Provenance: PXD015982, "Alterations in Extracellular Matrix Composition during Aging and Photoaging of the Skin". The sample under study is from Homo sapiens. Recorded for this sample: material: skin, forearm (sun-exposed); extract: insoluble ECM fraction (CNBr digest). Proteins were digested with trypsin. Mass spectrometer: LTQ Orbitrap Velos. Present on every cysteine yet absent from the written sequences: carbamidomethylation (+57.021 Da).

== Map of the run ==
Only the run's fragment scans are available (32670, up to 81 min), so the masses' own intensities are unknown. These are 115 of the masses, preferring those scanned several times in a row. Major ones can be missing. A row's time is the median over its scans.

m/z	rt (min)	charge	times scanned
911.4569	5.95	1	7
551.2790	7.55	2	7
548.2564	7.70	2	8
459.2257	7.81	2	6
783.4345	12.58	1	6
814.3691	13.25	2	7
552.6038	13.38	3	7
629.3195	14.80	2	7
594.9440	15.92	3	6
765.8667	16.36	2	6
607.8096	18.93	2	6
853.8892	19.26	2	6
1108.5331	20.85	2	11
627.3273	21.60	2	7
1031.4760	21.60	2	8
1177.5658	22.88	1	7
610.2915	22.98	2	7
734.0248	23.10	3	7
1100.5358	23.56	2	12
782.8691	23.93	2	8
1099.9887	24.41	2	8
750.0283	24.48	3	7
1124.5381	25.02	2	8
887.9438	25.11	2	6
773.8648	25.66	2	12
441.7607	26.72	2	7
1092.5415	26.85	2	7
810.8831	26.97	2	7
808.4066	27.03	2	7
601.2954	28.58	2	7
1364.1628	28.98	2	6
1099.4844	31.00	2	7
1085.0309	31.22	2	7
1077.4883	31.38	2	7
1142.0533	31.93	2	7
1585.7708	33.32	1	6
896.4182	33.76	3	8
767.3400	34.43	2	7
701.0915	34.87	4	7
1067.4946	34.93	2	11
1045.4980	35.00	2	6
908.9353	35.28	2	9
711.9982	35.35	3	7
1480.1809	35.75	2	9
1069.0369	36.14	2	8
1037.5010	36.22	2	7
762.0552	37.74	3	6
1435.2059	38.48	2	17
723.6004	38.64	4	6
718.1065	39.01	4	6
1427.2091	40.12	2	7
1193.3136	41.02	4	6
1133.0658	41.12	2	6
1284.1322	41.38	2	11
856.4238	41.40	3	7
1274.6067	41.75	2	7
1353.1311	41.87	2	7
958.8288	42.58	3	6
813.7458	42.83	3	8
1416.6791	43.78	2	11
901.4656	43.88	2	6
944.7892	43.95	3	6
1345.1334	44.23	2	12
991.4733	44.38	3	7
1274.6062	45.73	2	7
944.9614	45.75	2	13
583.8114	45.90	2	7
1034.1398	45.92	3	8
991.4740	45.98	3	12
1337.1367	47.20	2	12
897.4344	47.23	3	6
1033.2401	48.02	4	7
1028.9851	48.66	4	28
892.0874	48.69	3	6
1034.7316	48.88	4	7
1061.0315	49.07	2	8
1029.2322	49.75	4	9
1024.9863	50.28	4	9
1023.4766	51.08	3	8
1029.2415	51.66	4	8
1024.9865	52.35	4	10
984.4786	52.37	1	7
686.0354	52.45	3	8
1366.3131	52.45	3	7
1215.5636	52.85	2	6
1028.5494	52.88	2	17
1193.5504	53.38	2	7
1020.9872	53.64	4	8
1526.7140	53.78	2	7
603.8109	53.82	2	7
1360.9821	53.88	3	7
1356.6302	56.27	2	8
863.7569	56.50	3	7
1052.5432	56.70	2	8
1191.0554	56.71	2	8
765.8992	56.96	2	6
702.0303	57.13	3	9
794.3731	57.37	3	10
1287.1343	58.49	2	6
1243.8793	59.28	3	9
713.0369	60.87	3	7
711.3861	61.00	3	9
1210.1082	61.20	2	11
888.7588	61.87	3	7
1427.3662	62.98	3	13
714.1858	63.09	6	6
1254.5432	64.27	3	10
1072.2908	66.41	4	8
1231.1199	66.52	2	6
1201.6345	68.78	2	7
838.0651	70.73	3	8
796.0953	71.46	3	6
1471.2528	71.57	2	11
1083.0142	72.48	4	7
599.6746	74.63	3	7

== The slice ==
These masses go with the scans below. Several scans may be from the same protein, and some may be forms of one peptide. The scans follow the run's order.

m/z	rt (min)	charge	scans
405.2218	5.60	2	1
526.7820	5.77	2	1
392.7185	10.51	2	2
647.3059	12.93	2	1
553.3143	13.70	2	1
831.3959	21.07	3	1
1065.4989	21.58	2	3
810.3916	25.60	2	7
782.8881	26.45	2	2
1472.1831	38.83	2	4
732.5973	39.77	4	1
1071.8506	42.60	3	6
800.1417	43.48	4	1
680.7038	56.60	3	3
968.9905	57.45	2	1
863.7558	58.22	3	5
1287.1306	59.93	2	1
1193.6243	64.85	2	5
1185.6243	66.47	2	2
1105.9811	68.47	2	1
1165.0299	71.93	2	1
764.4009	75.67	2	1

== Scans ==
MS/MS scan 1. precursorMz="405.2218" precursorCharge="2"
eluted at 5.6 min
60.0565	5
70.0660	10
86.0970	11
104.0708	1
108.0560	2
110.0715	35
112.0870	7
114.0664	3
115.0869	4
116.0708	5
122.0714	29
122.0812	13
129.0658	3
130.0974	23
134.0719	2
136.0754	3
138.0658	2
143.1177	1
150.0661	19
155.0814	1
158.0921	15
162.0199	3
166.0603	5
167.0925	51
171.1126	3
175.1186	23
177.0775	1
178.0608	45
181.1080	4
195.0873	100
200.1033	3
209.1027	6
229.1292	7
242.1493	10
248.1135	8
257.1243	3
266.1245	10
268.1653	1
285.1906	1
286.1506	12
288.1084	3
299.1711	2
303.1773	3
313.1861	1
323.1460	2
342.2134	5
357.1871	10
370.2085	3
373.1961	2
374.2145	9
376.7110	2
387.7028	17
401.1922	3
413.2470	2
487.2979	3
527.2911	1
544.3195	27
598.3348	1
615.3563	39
Possible identities:
- GHAGLAGAR | 99%
Source protein: Collagen alpha-2(I) chain (COL1A2, P08123)
Peak assignments: imm L/I 86.0970, imm H 110.0715, imm R-NH3 112.0870, internal AG 129.0658, internal GL-CO 143.1177, y1-NH3 158.0921, a2 167.0925, internal GL 171.1126, y1 175.1186, b2-H2O 177.0775, internal HA-CO 181.1080, b2 195.0873, internal AGA 200.1033, internal HA 209.1027, y2-NH3 229.1292, internal AGL 242.1493, b3-H2O 248.1135, b3 266.1245, y3-NH3 286.1506, internal GLAG 299.1711, y3 303.1773, internal AGLA 313.1861, b4 323.1460, y4-NH3 357.1871, y4 374.2145, y8 2+ 376.7110, y5 487.2979, y6-NH3 527.2911, y6 544.3195, y7-NH3 598.3348, y7 615.3563

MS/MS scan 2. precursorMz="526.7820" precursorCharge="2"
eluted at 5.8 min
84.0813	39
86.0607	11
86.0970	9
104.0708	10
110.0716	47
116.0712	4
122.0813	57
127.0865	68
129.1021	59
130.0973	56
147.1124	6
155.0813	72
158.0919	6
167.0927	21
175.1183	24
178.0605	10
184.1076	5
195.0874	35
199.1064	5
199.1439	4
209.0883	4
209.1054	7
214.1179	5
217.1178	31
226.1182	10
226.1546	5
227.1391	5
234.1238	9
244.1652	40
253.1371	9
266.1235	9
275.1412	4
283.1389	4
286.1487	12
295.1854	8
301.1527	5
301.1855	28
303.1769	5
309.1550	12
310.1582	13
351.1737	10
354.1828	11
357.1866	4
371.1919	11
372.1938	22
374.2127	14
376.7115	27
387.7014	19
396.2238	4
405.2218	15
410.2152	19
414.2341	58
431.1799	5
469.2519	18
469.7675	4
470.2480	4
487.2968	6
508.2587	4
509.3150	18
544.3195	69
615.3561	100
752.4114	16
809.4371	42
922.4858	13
Relative to scan 1, this peptide measures about 243.12 Da heavier. Shared peaks include scan 1's y1, y3, y4, y5, y6, y7 and y8 2+.
Possible identities:
- DKGHAGLAGAR | 99%
Source protein: Collagen alpha-2(I) chain (COL1A2, P08123)
Peak assignments: imm K-NH3 84.0813, imm L/I 86.0970, imm H 110.0716, y1-NH3 158.0919, y1 175.1183, b2-H2O 226.1182, internal GHA 266.1235, b3-H2O 283.1389, y3-NH3 286.1487, b3 301.1527, y3 303.1769, y4-NH3 357.1866, y4 374.2127, y8 2+ 376.7115, y9 2+ 405.2218, y5 487.2968, y6 544.3195, y7 615.3561, y8 752.4114, y9 809.4371

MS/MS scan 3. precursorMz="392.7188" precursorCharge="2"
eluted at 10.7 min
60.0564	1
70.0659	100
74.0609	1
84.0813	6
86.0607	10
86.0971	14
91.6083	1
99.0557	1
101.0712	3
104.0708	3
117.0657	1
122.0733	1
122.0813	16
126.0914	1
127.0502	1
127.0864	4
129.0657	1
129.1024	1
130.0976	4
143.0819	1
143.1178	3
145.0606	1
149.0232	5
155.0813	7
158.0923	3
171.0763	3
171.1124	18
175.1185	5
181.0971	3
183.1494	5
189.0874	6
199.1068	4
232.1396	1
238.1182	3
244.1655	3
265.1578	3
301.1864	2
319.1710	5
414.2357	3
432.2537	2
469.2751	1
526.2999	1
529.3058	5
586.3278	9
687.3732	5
Possible identities:
- PTGPIGSR | 99%
Source protein: Collagen alpha-2(I) chain (COL1A2, P08123)
Peak assignments: imm P 70.0659, imm T 74.0609, imm L/I 86.0971, internal GS-CO 117.0657, internal GS-H2O 127.0502, internal GP-CO 127.0864, internal GS 145.0606, internal GP 155.0813, y1-NH3 158.0923, a2 171.1124, y1 175.1185, b2-H2O 181.0971, b2 199.1068, b3-H2O 238.1182, y5 2+ 265.1578, y3 319.1710, y4 432.2537, y5 529.3058, y6 586.3278, y7 687.3732

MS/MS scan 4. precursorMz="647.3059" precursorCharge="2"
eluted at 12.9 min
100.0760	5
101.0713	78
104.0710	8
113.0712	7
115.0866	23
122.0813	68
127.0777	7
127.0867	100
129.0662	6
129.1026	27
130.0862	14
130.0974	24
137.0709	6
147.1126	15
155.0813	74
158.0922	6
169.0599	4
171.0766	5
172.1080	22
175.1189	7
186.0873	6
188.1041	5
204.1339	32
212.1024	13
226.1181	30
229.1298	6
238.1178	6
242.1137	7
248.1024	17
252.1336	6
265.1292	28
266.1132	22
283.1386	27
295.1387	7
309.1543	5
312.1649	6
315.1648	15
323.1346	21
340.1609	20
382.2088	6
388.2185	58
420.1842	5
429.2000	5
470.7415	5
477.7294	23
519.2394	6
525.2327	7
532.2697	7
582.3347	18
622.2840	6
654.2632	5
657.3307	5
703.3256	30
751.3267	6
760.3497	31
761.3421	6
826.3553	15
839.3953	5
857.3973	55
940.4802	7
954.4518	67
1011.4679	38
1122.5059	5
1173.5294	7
Possible identities:
- GPQGPPGPSGEEGK | 99%
Source protein: Collagen alpha-2(I) chain (COL1A2, P08123)
Peak assignments: imm Q 101.0713, a2 127.0867, y1-H2O 129.1026, y1-NH3 130.0862, b2-H2O 137.0709, y1 147.1126, b2 155.0813, internal QG-CO 158.0922, internal QG 186.0873, y2 204.1339, internal PQ 226.1181, internal GPS 242.1137, internal GPP 252.1336, b3-H2O 265.1292, b3-NH3 266.1132, b3 283.1386, internal GPPG 309.1543, a4 312.1649, y3-H2O 315.1648, b4-NH3 323.1346, b4 340.1609, b5-NH3 420.1842, y9 2+ 429.2000, y10 2+ 477.7294, y5 519.2394, internal PGPSGE 525.2327, y7 703.3256, y8 760.3497, y9-H2O 839.3953, y9 857.3973, y10 954.4518, y11 1011.4679, y12-NH3 1122.5059

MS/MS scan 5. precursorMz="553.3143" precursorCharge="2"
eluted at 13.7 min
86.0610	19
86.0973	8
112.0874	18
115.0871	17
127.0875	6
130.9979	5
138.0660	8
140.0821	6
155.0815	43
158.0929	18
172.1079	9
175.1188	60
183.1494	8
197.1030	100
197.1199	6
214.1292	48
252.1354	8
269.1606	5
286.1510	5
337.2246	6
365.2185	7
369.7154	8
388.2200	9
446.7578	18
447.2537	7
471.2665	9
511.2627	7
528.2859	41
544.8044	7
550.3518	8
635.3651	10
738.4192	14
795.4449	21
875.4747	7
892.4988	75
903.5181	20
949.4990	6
Possible identities:
- GRPGPIGPAGAR | 99%
Source protein: Collagen alpha-2(I) chain (COL1A2, P08123)
Peak assignments: imm L/I 86.0973, imm R-NH3 112.0874, internal PG-CO 127.0875, internal PG 155.0815, y1-NH3 158.0929, y1 175.1188, b2-NH3 197.1030, b2 214.1292, internal PGP 252.1354, y3-NH3 286.1510, internal PGPI 365.2185, y8 2+ 369.7154, y5 471.2665, y6-NH3 511.2627, y6 528.2859, precursor-NH3 2+ 544.8044, b7 635.3651, y8 738.4192, y9 795.4449, y10-NH3 875.4747, y10 892.4988

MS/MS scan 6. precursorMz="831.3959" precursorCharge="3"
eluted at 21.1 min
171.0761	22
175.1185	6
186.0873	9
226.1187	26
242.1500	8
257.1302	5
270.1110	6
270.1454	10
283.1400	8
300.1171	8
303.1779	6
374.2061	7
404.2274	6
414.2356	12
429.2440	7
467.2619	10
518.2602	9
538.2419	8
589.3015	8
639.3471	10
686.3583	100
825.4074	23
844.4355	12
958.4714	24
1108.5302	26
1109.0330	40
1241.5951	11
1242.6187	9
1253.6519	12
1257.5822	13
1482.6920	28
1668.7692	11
Possible identities: unassigned

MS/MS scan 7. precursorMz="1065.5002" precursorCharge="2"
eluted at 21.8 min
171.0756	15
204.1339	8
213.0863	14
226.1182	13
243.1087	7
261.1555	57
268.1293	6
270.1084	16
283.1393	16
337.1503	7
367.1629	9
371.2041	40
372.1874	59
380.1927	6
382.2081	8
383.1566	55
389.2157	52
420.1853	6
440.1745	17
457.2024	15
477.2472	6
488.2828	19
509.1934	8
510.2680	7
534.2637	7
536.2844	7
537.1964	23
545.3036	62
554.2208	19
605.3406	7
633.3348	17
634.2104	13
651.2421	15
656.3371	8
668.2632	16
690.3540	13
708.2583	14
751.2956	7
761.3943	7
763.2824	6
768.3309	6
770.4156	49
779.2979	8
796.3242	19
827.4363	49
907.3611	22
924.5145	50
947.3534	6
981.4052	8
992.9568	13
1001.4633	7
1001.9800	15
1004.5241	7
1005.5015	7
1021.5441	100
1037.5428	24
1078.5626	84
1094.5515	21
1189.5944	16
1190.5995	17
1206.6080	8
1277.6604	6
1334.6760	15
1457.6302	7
Possible identities:
- GAPGP[+15.9949]DGNNGAQGPPGPQGVQGGK | 50%
- GAP[+15.9949]GPDGNNGAQGPPGPQGVQGGK | 10%
- none of these | 40%
The fragments leave the site open.
Source protein: Collagen alpha-2(I) chain (COL1A2, P08123), if the peptide is right
Peak assignments for the leading candidate: internal GP[+15.9949] 171.0756, y2 204.1339, b3 226.1182, internal NGA 243.1087, y3 261.1555, internal PGP[+15.9949] 268.1293, b4 283.1393, y4-H2O 371.2041, y4-NH3 372.1874, internal QGPP 380.1927, internal PQGV 382.2081, internal PGP[+15.9949]D 383.1566, y4 389.2157, internal PGP[+15.9949]DG 440.1745, internal PPGPQ 477.2472, y5 488.2828, internal PQGVQ 510.2680, internal PPGPQG 534.2637, internal PGPQGV 536.2844, y6 545.3036, internal PGP[+15.9949]DGN 554.2208, y7-NH3 656.3371, a9 768.3309, y8 770.4156, b9-NH3 779.2979, b9 796.3242, y9 827.4363, b11-NH3 907.3611, y22-NH3 2+ 992.9568, y22 2+ 1001.4633, y11-NH3 1004.5241, y11 1021.5441, y12 1078.5626, y13-NH3 1189.5944, y13-NH3 iso1 1190.5995, y14 1277.6604, y15 1334.6760, b17 1457.6302

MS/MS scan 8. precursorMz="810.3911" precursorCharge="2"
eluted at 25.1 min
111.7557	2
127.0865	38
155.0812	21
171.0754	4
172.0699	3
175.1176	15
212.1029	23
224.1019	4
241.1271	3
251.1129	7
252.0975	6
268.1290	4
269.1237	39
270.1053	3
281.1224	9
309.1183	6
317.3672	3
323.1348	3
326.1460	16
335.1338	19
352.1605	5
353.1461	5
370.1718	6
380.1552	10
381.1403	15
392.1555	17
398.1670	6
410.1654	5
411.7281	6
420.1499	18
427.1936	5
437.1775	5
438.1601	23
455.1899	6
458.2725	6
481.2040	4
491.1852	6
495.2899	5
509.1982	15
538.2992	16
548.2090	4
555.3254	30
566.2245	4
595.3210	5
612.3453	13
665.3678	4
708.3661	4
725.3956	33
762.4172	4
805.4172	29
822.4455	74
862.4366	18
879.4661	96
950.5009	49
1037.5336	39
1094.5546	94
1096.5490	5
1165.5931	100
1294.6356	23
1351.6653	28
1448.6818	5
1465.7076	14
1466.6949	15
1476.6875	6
Possible identities:
- GPNGEAGSAGPP[+15.9949]GPP[+15.9949]GLR | 75%
- none of these | 25%
Source protein: Collagen alpha-2(I) chain (COL1A2, P08123), if the peptide is right
Peak assignments: a2 127.0865, b2 155.0812, internal P[+15.9949]G 171.0754, internal NG 172.0699, y1 175.1176, internal PN 212.1029, a3 241.1271, b3-H2O 251.1129, b3-NH3 252.0975, internal GPP[+15.9949] 268.1290, b3 269.1237, b4-NH3 309.1183, b4 326.1460, internal PNGE 398.1670, a5 427.1936, b5-H2O 437.1775, b5-NH3 438.1601, b5 455.1899, y4 458.2725, b6-NH3 509.1982, y5-NH3 538.2992, y5 555.3254, b7-NH3 566.2245, y6-NH3 595.3210, y6 612.3453, y7-NH3 708.3661, y7 725.3956, y8-NH3 805.4172, y8 822.4455, y9-NH3 862.4366, y9 879.4661, y10 950.5009, y11 1037.5336, y12 1094.5546, y13 1165.5931, y14 1294.6356, y15 1351.6653, y16-NH3 1448.6818, y16 1465.7076

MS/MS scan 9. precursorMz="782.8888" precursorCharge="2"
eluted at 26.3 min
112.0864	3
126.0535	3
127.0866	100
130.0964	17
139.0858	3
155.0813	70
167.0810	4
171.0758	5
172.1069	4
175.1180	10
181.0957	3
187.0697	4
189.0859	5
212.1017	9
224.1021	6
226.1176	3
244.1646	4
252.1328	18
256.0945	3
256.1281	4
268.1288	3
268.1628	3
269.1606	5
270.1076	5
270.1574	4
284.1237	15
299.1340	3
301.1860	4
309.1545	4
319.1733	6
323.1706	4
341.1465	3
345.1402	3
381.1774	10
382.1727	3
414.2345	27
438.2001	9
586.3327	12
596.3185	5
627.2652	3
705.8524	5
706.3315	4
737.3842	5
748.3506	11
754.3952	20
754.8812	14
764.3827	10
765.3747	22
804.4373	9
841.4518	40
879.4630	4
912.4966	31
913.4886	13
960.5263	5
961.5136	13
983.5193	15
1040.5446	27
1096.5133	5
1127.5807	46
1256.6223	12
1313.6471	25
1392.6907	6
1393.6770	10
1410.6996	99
Against scan 3, the neutral mass is about 780.34 Da heavier. Recurring here: scan 3's y1, y3 and y6.
Possible identities:
- GPPGESGAAGPTGPIGSR | 99%
Source protein: Collagen alpha-2(I) chain (COL1A2, P08123)
Peak assignments: imm R-NH3 112.0864, a2 127.0866, b2 155.0813, y1 175.1180, internal GE 187.0697, internal AGP 226.1176, b3 252.1328, internal GPT 256.1281, internal PGE 284.1237, b4 309.1545, y3 319.1733, internal ESGA 345.1402, internal PPGE 381.1774, b5 438.2001, y6 586.3327, y16 2+ 705.8524, y9 841.4518, y10 912.4966, y11 983.5193, y12 1040.5446, y13 1127.5807, y14 1256.6223, y15 1313.6471, y16-H2O 1392.6907, y16-NH3 1393.6770, y16 1410.6996

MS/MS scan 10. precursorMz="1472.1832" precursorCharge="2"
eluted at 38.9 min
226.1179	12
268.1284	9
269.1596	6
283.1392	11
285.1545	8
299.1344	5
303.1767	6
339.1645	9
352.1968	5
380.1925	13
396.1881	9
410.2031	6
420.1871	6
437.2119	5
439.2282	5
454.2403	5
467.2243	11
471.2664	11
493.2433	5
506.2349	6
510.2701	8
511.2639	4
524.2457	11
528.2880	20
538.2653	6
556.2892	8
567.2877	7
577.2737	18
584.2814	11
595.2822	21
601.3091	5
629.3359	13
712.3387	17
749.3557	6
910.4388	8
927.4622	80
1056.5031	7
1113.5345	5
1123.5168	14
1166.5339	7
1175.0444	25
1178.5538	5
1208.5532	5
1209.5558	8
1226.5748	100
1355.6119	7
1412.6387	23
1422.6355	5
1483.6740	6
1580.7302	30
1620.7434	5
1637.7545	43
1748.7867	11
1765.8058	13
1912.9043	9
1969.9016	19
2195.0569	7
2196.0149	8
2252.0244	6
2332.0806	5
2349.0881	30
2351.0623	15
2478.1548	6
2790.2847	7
Possible identities:
- GPP[+15.9949]GAAGAPGPQGFQGPAGEP[+15.9949]GEP[+15.9949]GQTGPAGAR | 65%
- none of these | 35%
Source protein: Collagen alpha-2(I) chain (COL1A2, P08123), if the peptide is right
Peak assignments: internal PQ 226.1179, b3 268.1284, internal GPQ 283.1392, internal P[+15.9949]GQ 299.1344, y3 303.1767, internal PP[+15.9949]GA 339.1645, internal PGPQ 380.1925, b5 396.1881, internal PP[+15.9949]GAA 410.2031, internal PGPQG 437.2119, a6 439.2282, y5-NH3 454.2403, b6 467.2243, y5 471.2664, b7-H2O 506.2349, y6-NH3 511.2639, b7 524.2457, y6 528.2880, a8 567.2877, b8-H2O 577.2737, internal PGPQGF 584.2814, b8 595.2822, y7 629.3359, b10 749.3557, y10-NH3 910.4388, y10 927.4622, y11 1056.5031, y12 1113.5345, y25-NH3 2+ 1166.5339, y25 2+ 1175.0444, b14 1178.5538, y13-H2O 1208.5532, y13-NH3 1209.5558, y13 1226.5748, y14 1355.6119, y15 1412.6387, y16 1483.6740, y17 1580.7302, y18 1637.7545, y19-NH3 1748.7867, y19 1765.8058, y21 1969.9016, y24 2252.0244, y25 2349.0881

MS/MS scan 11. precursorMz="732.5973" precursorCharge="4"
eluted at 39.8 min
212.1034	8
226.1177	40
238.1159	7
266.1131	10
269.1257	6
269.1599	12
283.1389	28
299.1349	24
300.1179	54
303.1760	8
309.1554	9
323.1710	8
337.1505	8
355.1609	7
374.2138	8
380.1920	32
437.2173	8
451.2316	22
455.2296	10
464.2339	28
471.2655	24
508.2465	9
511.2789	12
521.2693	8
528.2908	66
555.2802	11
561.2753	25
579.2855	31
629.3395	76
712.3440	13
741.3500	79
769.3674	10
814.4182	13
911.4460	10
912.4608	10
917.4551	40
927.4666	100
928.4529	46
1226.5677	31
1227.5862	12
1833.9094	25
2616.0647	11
Possible identities:
- GPPGAAGAPGPQGFQGPAGEP[+15.9949]GEP[+15.9949]GQTGPAGAR | 35%
- none of these | 65%
Source protein: Collagen alpha-2(I) chain (COL1A2, P08123), if the peptide is right
Peak assignments: internal PQ 226.1177, internal GPQ 283.1389, internal P[+15.9949]GQ 299.1349, internal GEP[+15.9949] 300.1179, y3 303.1760, b4 309.1554, internal PPGA 323.1710, internal PAGE 355.1609, y4 374.2138, b5 380.1920, b6 451.2316, y10-H2O 2+ 455.2296, y10 2+ 464.2339, y5 471.2655, b7 508.2465, y6 528.2908, b8-H2O 561.2753, b8 579.2855, y7 629.3395, y9 814.4182, y10 927.4666, y13 1226.5677

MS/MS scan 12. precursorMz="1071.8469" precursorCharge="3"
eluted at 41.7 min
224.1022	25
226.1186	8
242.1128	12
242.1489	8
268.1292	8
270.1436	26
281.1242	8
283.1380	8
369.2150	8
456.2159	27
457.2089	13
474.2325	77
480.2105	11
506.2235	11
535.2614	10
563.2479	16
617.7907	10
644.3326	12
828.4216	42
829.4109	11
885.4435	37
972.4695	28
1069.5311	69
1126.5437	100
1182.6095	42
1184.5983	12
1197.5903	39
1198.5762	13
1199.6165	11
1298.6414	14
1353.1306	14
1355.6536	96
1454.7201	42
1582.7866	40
Possible identities:
- GPSGPP[+15.9949]GPDGNKGEP[+15.9949]GVVGAVGTAGPSGPSGLP[+15.9949]GER | 30%
- none of these | 70%
Source protein: Collagen alpha-2(I) chain (COL1A2, P08123), if the peptide is right
Peak assignments: b3-H2O 224.1022, internal AGP 226.1186, b3 242.1128, internal GPP[+15.9949] 268.1292, internal P[+15.9949]GV 270.1436, b4-H2O 281.1242, internal P[+15.9949]GVV 369.2150, y4-H2O 456.2159, y4-NH3 457.2089, y4 474.2325, internal PP[+15.9949]GPD 480.2105, y11 2+ 535.2614, y6 644.3326, y8 828.4216, y9 885.4435, y10 972.4695, y11 1069.5311, y12 1126.5437, y13 1197.5903, y14 1298.6414, y15 1355.6536, y16 1454.7201, y18 1582.7866

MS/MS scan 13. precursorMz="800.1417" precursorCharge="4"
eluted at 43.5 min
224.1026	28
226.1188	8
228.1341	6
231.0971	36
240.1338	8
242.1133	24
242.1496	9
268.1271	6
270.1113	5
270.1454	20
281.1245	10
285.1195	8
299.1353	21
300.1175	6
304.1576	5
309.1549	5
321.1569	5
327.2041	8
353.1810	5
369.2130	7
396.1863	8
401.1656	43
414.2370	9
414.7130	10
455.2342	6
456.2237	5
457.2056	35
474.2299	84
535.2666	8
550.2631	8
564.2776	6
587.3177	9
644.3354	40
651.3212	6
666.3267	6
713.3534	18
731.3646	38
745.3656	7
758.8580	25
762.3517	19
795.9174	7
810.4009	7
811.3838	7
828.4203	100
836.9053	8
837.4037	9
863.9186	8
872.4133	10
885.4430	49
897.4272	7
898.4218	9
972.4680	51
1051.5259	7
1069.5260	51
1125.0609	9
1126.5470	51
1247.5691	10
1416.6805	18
Possible identities:
- GPSGPPGPDGNKGEP[+15.9949]GVVGAVGTAGPSGPSGLP[+15.9949]GER | 65%
- none of these | 35%
Source protein: Collagen alpha-2(I) chain (COL1A2, P08123), if the peptide is right
Peak assignments: b3-H2O 224.1026, internal AGP 226.1188, internal VGA 228.1341, b3 242.1133, internal P[+15.9949]GV 270.1454, b4-H2O 281.1245, b4 299.1353, internal GEP[+15.9949] 300.1175, y2 304.1576, internal GPPG 309.1549, internal VVGA 327.2041, internal P[+15.9949]GVV 369.2130, b5 396.1863, y8 2+ 414.7130, y4-H2O 456.2237, y4-NH3 457.2056, y4 474.2299, y11 2+ 535.2666, b7 550.2631, y5 587.3177, y6 644.3354, y7-H2O 713.3534, y7 731.3646, b17 2+ 758.8580, b9 762.3517, y8-H2O 810.4009, y8-NH3 811.3838, y8 828.4203, b19 2+ 836.9053, b19 2+ iso1 837.4037, b20-NH3 2+ 863.9186, b20 2+ 872.4133, y9 885.4430, y10 972.4680, y11-H2O 1051.5259, y11 1069.5260, y12 1126.5470, b14 1247.5691

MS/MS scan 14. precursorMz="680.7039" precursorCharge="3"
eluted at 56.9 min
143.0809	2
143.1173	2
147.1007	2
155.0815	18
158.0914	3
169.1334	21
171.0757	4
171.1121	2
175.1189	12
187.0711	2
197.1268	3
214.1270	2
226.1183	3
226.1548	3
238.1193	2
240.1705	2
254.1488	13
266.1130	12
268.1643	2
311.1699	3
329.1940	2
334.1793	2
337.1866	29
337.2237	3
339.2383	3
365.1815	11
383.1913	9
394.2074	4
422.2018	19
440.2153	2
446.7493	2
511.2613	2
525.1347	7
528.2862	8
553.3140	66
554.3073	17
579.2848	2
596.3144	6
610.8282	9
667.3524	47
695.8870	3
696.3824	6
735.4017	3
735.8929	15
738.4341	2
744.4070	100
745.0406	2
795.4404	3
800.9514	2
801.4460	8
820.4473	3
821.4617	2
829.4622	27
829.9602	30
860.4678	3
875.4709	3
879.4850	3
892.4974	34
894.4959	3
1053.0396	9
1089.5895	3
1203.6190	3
Against scan 5, the neutral mass is about 934.48 Da heavier. The peaks in common include scan 5's y1, y6, y8, y9 and y10.
Possible identities:
- EGPVGLPGIDGRPGPIGPAGAR | 99%
Source protein: Collagen alpha-2(I) chain (COL1A2, P08123)
Peak assignments: internal GL-CO 143.1173, internal GP 155.0815, y1-NH3 158.0914, internal PV-CO 169.1334, internal GL 171.1121, y1 175.1189, b2 187.0711, internal PV 197.1268, internal GPA 226.1183, internal GPV 254.1488, b3-H2O 266.1130, internal GLP 268.1643, internal GPVG 311.1699, b4-H2O 365.1815, b4 383.1913, b5-H2O 422.2018, b5 440.2153, y10 2+ 446.7493, y6-NH3 511.2613, y6 528.2862, y12 2+ 553.3140, internal PGIDGR 596.3144, y13 2+ 610.8282, y15 2+ 695.8870, y16-H2O 2+ 735.4017, y16-NH3 2+ 735.8929, y8 738.4341, y16 2+ 744.4070, y9 795.4404, y17 2+ 800.9514, b9 820.4473, y18 2+ 829.4622, y18 2+ iso1 829.9602, b19-H2O 2+ 860.4678, y10-NH3 875.4709, y10 892.4974, y13-NH3 1203.6190

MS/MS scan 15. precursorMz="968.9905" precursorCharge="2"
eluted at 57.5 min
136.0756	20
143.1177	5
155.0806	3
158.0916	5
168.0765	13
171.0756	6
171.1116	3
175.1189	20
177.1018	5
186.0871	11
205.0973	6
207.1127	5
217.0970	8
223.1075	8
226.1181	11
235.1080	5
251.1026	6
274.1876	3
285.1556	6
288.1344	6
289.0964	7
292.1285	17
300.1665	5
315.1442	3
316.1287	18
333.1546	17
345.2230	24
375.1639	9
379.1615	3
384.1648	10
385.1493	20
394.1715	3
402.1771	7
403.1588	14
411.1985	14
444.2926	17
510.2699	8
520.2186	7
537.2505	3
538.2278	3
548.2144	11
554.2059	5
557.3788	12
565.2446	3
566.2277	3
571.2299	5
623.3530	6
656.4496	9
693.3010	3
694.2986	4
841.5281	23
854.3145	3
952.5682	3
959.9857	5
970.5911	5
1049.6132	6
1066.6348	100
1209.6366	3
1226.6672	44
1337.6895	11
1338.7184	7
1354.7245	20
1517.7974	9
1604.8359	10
Possible identities:
- QGFSYQCPQGQVIVAVR | 99%
Source protein: Dermatopontin (DPT, Q07507)
Peak assignments: imm Y 136.0756, internal VA-CO 143.1177, a2 158.0916, b2-H2O 168.0765, internal VA 171.1116, y1 175.1189, internal GF-CO 177.1018, b2 186.0871, internal GF 205.0973, internal FS-CO 207.1127, internal FS-H2O 217.0970, internal SY-CO 223.1075, internal PQ 226.1181, internal FS 235.1080, internal SY 251.1026, y2 274.1876, internal GQV 285.1556, internal QC 289.0964, internal YQ 292.1285, b3-H2O 315.1442, b3-NH3 316.1287, b3 333.1546, y3 345.2230, internal SYQ 379.1615, b4-H2O 402.1771, b4-NH3 403.1588, internal PQGQ 411.1985, y4 444.2926, internal PQGQV 510.2699, y5 557.3788, b5-H2O 565.2446, b5-NH3 566.2277, internal PQGQVI 623.3530, y6 656.4496, b6-H2O 693.3010, y8 841.5281, b7-NH3 854.3145, y9-NH3 952.5682, precursor-H2O 2+ 959.9857, y10-NH3 1049.6132, y10 1066.6348, y11-NH3 1209.6366, y11 1226.6672, y12-NH3 1337.6895, y12 1354.7245, y13 1517.7974, y14 1604.8359

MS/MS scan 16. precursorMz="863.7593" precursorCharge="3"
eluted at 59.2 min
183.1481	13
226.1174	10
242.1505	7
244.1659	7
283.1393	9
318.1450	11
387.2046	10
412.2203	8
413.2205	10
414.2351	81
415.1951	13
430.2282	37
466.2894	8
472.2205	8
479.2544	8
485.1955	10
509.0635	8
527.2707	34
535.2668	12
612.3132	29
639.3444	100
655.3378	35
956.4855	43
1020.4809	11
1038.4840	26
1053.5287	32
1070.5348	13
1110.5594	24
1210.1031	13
Possible identities:
- GSDGSVGPVGPAGP[+15.9949]IGSAGPP[+15.9949]GFPGAP[+15.9949]GPK | 30%
- none of these | 70%
Source protein: Collagen alpha-2(I) chain (COL1A2, P08123), if the peptide is right
Peak assignments: internal GPA 226.1174, y2 244.1659, internal GPAG 283.1393, internal P[+15.9949]GF 318.1450, y4 414.2351, internal PP[+15.9949]GF 415.1951, internal P[+15.9949]GFPG 472.2205, b6-H2O 485.1955, y11 2+ 527.2707, y7 639.3444, y10 956.4855, b13-H2O 1020.4809, b13 1038.4840, y11 1053.5287, y12 1110.5594

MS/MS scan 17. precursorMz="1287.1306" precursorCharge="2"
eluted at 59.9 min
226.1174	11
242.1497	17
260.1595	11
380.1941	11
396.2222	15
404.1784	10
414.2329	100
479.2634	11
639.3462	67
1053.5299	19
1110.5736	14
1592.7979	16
Possible identities:
- GSDGSVGPVGPAGPIGSAGPP[+15.9949]GFPGAPGP[+15.9949]K | 20%
- GSDGSVGPVGPAGPIGSAGPP[+15.9949]GFPGAP[+15.9949]GPK | 20%
- none of these | 60%
The fragments leave the site open.
Source protein: Collagen alpha-2(I) chain (COL1A2, P08123), if the peptide is right
Peak assignments for the leading candidate: internal GPA 226.1174, y2-H2O 242.1497, y2 260.1595, internal PGAPG 380.1941, y4-H2O 396.2222, y4 414.2329, y7 639.3462, y11 1053.5299, y18 1592.7979

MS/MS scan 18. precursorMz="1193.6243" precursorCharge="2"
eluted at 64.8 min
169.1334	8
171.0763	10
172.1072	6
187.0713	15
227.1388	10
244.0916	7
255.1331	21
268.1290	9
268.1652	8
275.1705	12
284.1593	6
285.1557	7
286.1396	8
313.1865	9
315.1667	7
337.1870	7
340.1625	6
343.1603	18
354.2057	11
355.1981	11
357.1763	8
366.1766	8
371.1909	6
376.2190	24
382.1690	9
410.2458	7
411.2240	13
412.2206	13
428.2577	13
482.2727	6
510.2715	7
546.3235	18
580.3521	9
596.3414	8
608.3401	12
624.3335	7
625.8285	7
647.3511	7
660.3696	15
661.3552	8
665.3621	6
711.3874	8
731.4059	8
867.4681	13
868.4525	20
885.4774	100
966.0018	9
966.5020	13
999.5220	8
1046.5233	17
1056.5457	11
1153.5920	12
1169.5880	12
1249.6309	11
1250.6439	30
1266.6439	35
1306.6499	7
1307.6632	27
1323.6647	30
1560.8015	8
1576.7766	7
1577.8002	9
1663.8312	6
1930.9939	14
Possible identities:
- GEVGLP[+15.9949]GLSGPVGPPGNPGANGLTGAK | 50%
- GEVGLPGLSGPVGPP[+15.9949]GNPGANGLTGAK | 20%
- none of these | 30%
The fragments leave the site open.
Source protein: Collagen alpha-2(I) chain (COL1A2, P08123), if the peptide is right
Peak assignments for the leading candidate: internal P[+15.9949]G 171.0763, b2 187.0713, internal LP[+15.9949] 227.1388, b3-H2O 268.1290, y3 275.1705, internal GLP[+15.9949] 284.1593, internal NGL 285.1557, b3 286.1396, a4 315.1667, internal NPGA 340.1625, b4 343.1603, internal LSGP 355.1981, internal PPGN 366.1766, internal P[+15.9949]GLS 371.1909, y4 376.2190, y6 546.3235, y14 2+ 625.8285, y7 660.3696, y8 731.4059, y10-H2O 867.4681, y10-NH3 868.4525, y10 885.4774, y22 2+ 966.0018, y22 2+ iso1 966.5020, y11 999.5220, y12 1056.5457, y13 1153.5920, y14 1250.6439, y15 1307.6632, y18 1560.8015, y22 1930.9939

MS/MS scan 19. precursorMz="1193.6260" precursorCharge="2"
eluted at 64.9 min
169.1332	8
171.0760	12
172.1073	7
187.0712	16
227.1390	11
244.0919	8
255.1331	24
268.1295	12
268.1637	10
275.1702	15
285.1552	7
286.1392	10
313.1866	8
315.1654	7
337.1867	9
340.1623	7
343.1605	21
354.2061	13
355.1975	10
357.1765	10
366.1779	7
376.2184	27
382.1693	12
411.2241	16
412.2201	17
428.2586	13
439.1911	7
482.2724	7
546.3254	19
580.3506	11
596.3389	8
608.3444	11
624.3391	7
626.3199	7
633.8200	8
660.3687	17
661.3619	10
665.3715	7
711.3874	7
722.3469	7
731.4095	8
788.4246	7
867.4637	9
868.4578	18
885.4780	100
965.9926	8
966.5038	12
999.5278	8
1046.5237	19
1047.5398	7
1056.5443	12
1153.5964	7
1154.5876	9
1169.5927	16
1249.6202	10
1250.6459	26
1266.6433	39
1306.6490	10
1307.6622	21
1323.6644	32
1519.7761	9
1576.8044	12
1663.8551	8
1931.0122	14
Possible identities:
- GEVGLPGLSGPVGPP[+15.9949]GNPGANGLTGAK | 70%
- none of these | 30%
Source protein: Collagen alpha-2(I) chain (COL1A2, P08123), if the peptide is right
Peak assignments: internal P[+15.9949]G 171.0760, b2 187.0712, b3-H2O 268.1295, internal GLP 268.1637, y3 275.1702, internal NGL 285.1552, b3 286.1392, a4 315.1654, internal NPGA 340.1623, b4 343.1605, internal PGLS 355.1975, y4 376.2184, internal PP[+15.9949]GN 382.1693, internal PGLSG 412.2201, internal P[+15.9949]GNPG 439.1911, y6 546.3254, y14 2+ 633.8200, y7 660.3687, y8 731.4095, y9 788.4246, b10 867.4637, y10-NH3 868.4578, y10 885.4780, y22 2+ 965.9926, y11 999.5278, y12 1056.5443, y13 1169.5927, y14-NH3 1249.6202, y14 1266.6433, y15-NH3 1306.6490, y15 1323.6644, y17 1519.7761, y18 1576.8044, y19 1663.8551, y22 1931.0122

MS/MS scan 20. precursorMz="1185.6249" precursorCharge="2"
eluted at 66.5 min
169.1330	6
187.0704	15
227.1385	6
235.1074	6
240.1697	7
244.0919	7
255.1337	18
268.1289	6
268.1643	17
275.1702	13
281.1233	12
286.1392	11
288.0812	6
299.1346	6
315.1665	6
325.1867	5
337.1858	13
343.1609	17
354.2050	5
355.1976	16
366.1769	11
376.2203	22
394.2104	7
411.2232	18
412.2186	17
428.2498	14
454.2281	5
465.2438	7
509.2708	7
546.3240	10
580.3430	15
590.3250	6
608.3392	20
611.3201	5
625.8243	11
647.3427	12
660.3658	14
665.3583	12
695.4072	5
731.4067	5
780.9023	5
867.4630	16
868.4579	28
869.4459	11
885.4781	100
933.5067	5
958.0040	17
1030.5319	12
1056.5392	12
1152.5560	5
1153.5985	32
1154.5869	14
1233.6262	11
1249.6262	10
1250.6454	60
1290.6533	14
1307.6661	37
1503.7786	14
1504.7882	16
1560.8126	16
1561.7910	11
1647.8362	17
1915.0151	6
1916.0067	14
Possible identities:
- GEVGLPGLSGPVGPPGNPGANGLTGAK | 99%
Source protein: Collagen alpha-2(I) chain (COL1A2, P08123)
Peak assignments: b2 187.0704, b3-H2O 268.1289, internal GLP 268.1643, y3 275.1702, b3 286.1392, a4 315.1665, internal GLPG 325.1867, b4 343.1609, internal PGLS 355.1976, internal PPGN 366.1769, y4 376.2203, internal PGLSG 412.2186, internal PGLSGP 509.2708, y6 546.3240, y14 2+ 625.8243, y7 660.3658, y8 731.4067, y18 2+ 780.9023, b10 867.4630, y10-NH3 868.4579, y10 885.4781, y22 2+ 958.0040, y12 1056.5392, y13 1153.5985, y14-NH3 1233.6262, y14 1250.6454, y15-NH3 1290.6533, y15 1307.6661, y17 1503.7786, y17 iso1 1504.7882, y18 1560.8126, y19 1647.8362, y22 1915.0151, y22 iso1 1916.0067

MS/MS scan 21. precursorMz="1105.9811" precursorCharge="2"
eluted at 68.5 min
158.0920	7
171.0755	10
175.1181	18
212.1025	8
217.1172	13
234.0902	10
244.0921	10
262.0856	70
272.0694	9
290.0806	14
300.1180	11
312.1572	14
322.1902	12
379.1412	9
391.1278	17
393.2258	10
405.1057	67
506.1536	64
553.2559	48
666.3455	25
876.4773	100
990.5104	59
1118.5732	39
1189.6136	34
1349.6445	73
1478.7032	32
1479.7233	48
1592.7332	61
Possible identities:
- TCEDINECAQNPLLCAFR | 99%
Source protein: Fibrillin-1 (FBN1, P35555)
Peak assignments: y1-NH3 158.0920, y1 175.1181, internal NP 212.1025, a2 234.0902, internal NE 244.0921, b2 262.0856, internal CE-H2O 272.0694, internal CE 290.0806, y2 322.1902, internal CAF 379.1412, b3 391.1278, y3 393.2258, internal CED 405.1057, b4 506.1536, y4 553.2559, y5 666.3455, y7 876.4773, y8 990.5104, y9 1118.5732, y10 1189.6136, y11 1349.6445, y12 1478.7032, y13 1592.7332

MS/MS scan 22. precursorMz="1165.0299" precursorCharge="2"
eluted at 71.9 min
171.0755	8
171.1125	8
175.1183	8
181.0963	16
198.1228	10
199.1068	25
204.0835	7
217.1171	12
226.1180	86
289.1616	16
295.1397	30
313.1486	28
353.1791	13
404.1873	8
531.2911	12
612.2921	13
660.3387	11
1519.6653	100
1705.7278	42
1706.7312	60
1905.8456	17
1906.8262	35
Possible identities:
- PTPQSLGEPTECWWEEINR | 90%
Source protein: Dermatopontin (DPT, Q07507)
Peak assignments: a2 171.1125, y1 175.1183, b2-H2O 181.0963, internal PQ-CO 198.1228, b2 199.1068, internal PQ 226.1180, y2 289.1616, internal PQS-H2O 295.1397, internal PQS 313.1486, y4 531.2911, y5 660.3387, y11 1519.6653, y13 1705.7278, y13 iso1 1706.7312, y15 1905.8456

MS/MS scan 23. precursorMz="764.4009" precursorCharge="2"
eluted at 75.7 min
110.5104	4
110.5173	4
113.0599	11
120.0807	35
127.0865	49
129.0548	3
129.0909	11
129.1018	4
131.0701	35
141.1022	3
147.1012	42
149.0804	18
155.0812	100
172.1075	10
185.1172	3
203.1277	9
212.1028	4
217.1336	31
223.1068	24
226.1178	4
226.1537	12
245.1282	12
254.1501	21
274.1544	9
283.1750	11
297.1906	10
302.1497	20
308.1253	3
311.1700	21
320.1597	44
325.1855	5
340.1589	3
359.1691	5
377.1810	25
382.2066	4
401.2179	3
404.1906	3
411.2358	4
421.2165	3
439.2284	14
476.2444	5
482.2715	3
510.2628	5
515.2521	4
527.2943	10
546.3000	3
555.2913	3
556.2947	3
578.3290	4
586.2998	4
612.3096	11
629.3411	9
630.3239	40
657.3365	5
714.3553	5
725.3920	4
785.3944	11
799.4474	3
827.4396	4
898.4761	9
Possible identities:
- APGVGGAFAGIPGVGPFG | 99%
Source protein: Elastin (ELN, P15502)
Peak assignments: imm F 120.0807, a2 141.1022, y2 223.1068, b3 226.1178, internal PGV 254.1501, a4 297.1906, y3-H2O 302.1497, internal PGVG 311.1700, y3 320.1597, b4 325.1855, y4-H2O 359.1691, y4 377.1810, b5 382.2066, internal VGPF 401.2179, a6 411.2358, b6-H2O 421.2165, b6 439.2284, y5 476.2444, a7 482.2715, b7 510.2628, internal PGVGPF 555.2913, a8 629.3411, y7 630.3239, b8 657.3365, b10 785.3944, b11 898.4761

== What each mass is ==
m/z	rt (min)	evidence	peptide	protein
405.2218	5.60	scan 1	GHAGLAGAR	COL1A2
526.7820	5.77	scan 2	DKGHAGLAGAR	COL1A2
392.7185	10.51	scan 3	PTGPIGSR	COL1A2
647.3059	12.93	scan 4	GPQGPPGPSGEEGK	COL1A2
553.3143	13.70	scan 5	GRPGPIGPAGAR	COL1A2
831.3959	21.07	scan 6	unknown	-
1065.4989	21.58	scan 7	GAPGP[+15.9949]DGNNGAQGPPGPQGVQGGK (only a guess)	COL1A2, if the peptide is right
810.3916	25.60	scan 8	GPNGEAGSAGPP[+15.9949]GPP[+15.9949]GLR (uncertain)	COL1A2, if the peptide is right
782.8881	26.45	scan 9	GPPGESGAAGPTGPIGSR	COL1A2
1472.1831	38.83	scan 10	GPP[+15.9949]GAAGAPGPQGFQGPAGEP[+15.9949]GEP[+15.9949]GQTGPAGAR (uncertain)	COL1A2, if the peptide is right
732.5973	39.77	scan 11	GPPGAAGAPGPQGFQGPAGEP[+15.9949]GEP[+15.9949]GQTGPAGAR (only a guess)	COL1A2, if the peptide is right
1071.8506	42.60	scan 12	GPSGPP[+15.9949]GPDGNKGEP[+15.9949]GVVGAVGTAGPSGPSGLP[+15.9949]GER (only a guess)	COL1A2, if the peptide is right
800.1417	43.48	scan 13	GPSGPPGPDGNKGEP[+15.9949]GVVGAVGTAGPSGPSGLP[+15.9949]GER (uncertain)	COL1A2, if the peptide is right
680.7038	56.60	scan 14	EGPVGLPGIDGRPGPIGPAGAR	COL1A2
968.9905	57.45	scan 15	QGFSYQCPQGQVIVAVR	DPT
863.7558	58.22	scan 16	GSDGSVGPVGPAGP[+15.9949]IGSAGPP[+15.9949]GFPGAP[+15.9949]GPK (only a guess)	COL1A2, if the peptide is right
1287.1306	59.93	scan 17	GSDGSVGPVGPAGPIGSAGPP[+15.9949]GFPGAPGP[+15.9949]K (only a guess)	COL1A2, if the peptide is right
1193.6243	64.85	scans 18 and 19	GEVGLPGLSGPVGPP[+15.9949]GNPGANGLTGAK (uncertain)	COL1A2, if the peptide is right
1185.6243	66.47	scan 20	GEVGLPGLSGPVGPPGNPGANGLTGAK	COL1A2
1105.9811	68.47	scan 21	TCEDINECAQNPLLCAFR	FBN1
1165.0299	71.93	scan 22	PTPQSLGEPTECWWEEINR	DPT
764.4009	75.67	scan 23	APGVGGAFAGIPGVGPFG	ELN

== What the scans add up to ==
- Scans 1, 2, 3, 4, 5, 9, 14 and 20: 8 peptides of Collagen alpha-2(I) chain (COL1A2, P08123). These scans cover residues 283-309, 367-380, 465-486, 509-519 and 592-609 of its 1366 residues. Scans 7, 8, 10, 11, 12, 13, 16, 17, 18 and 19 may belong here too.
- Scans 15 and 22: 2 peptides of Dermatopontin (DPT, Q07507). These scans cover residues 44-60 and 79-97 of its 201 residues.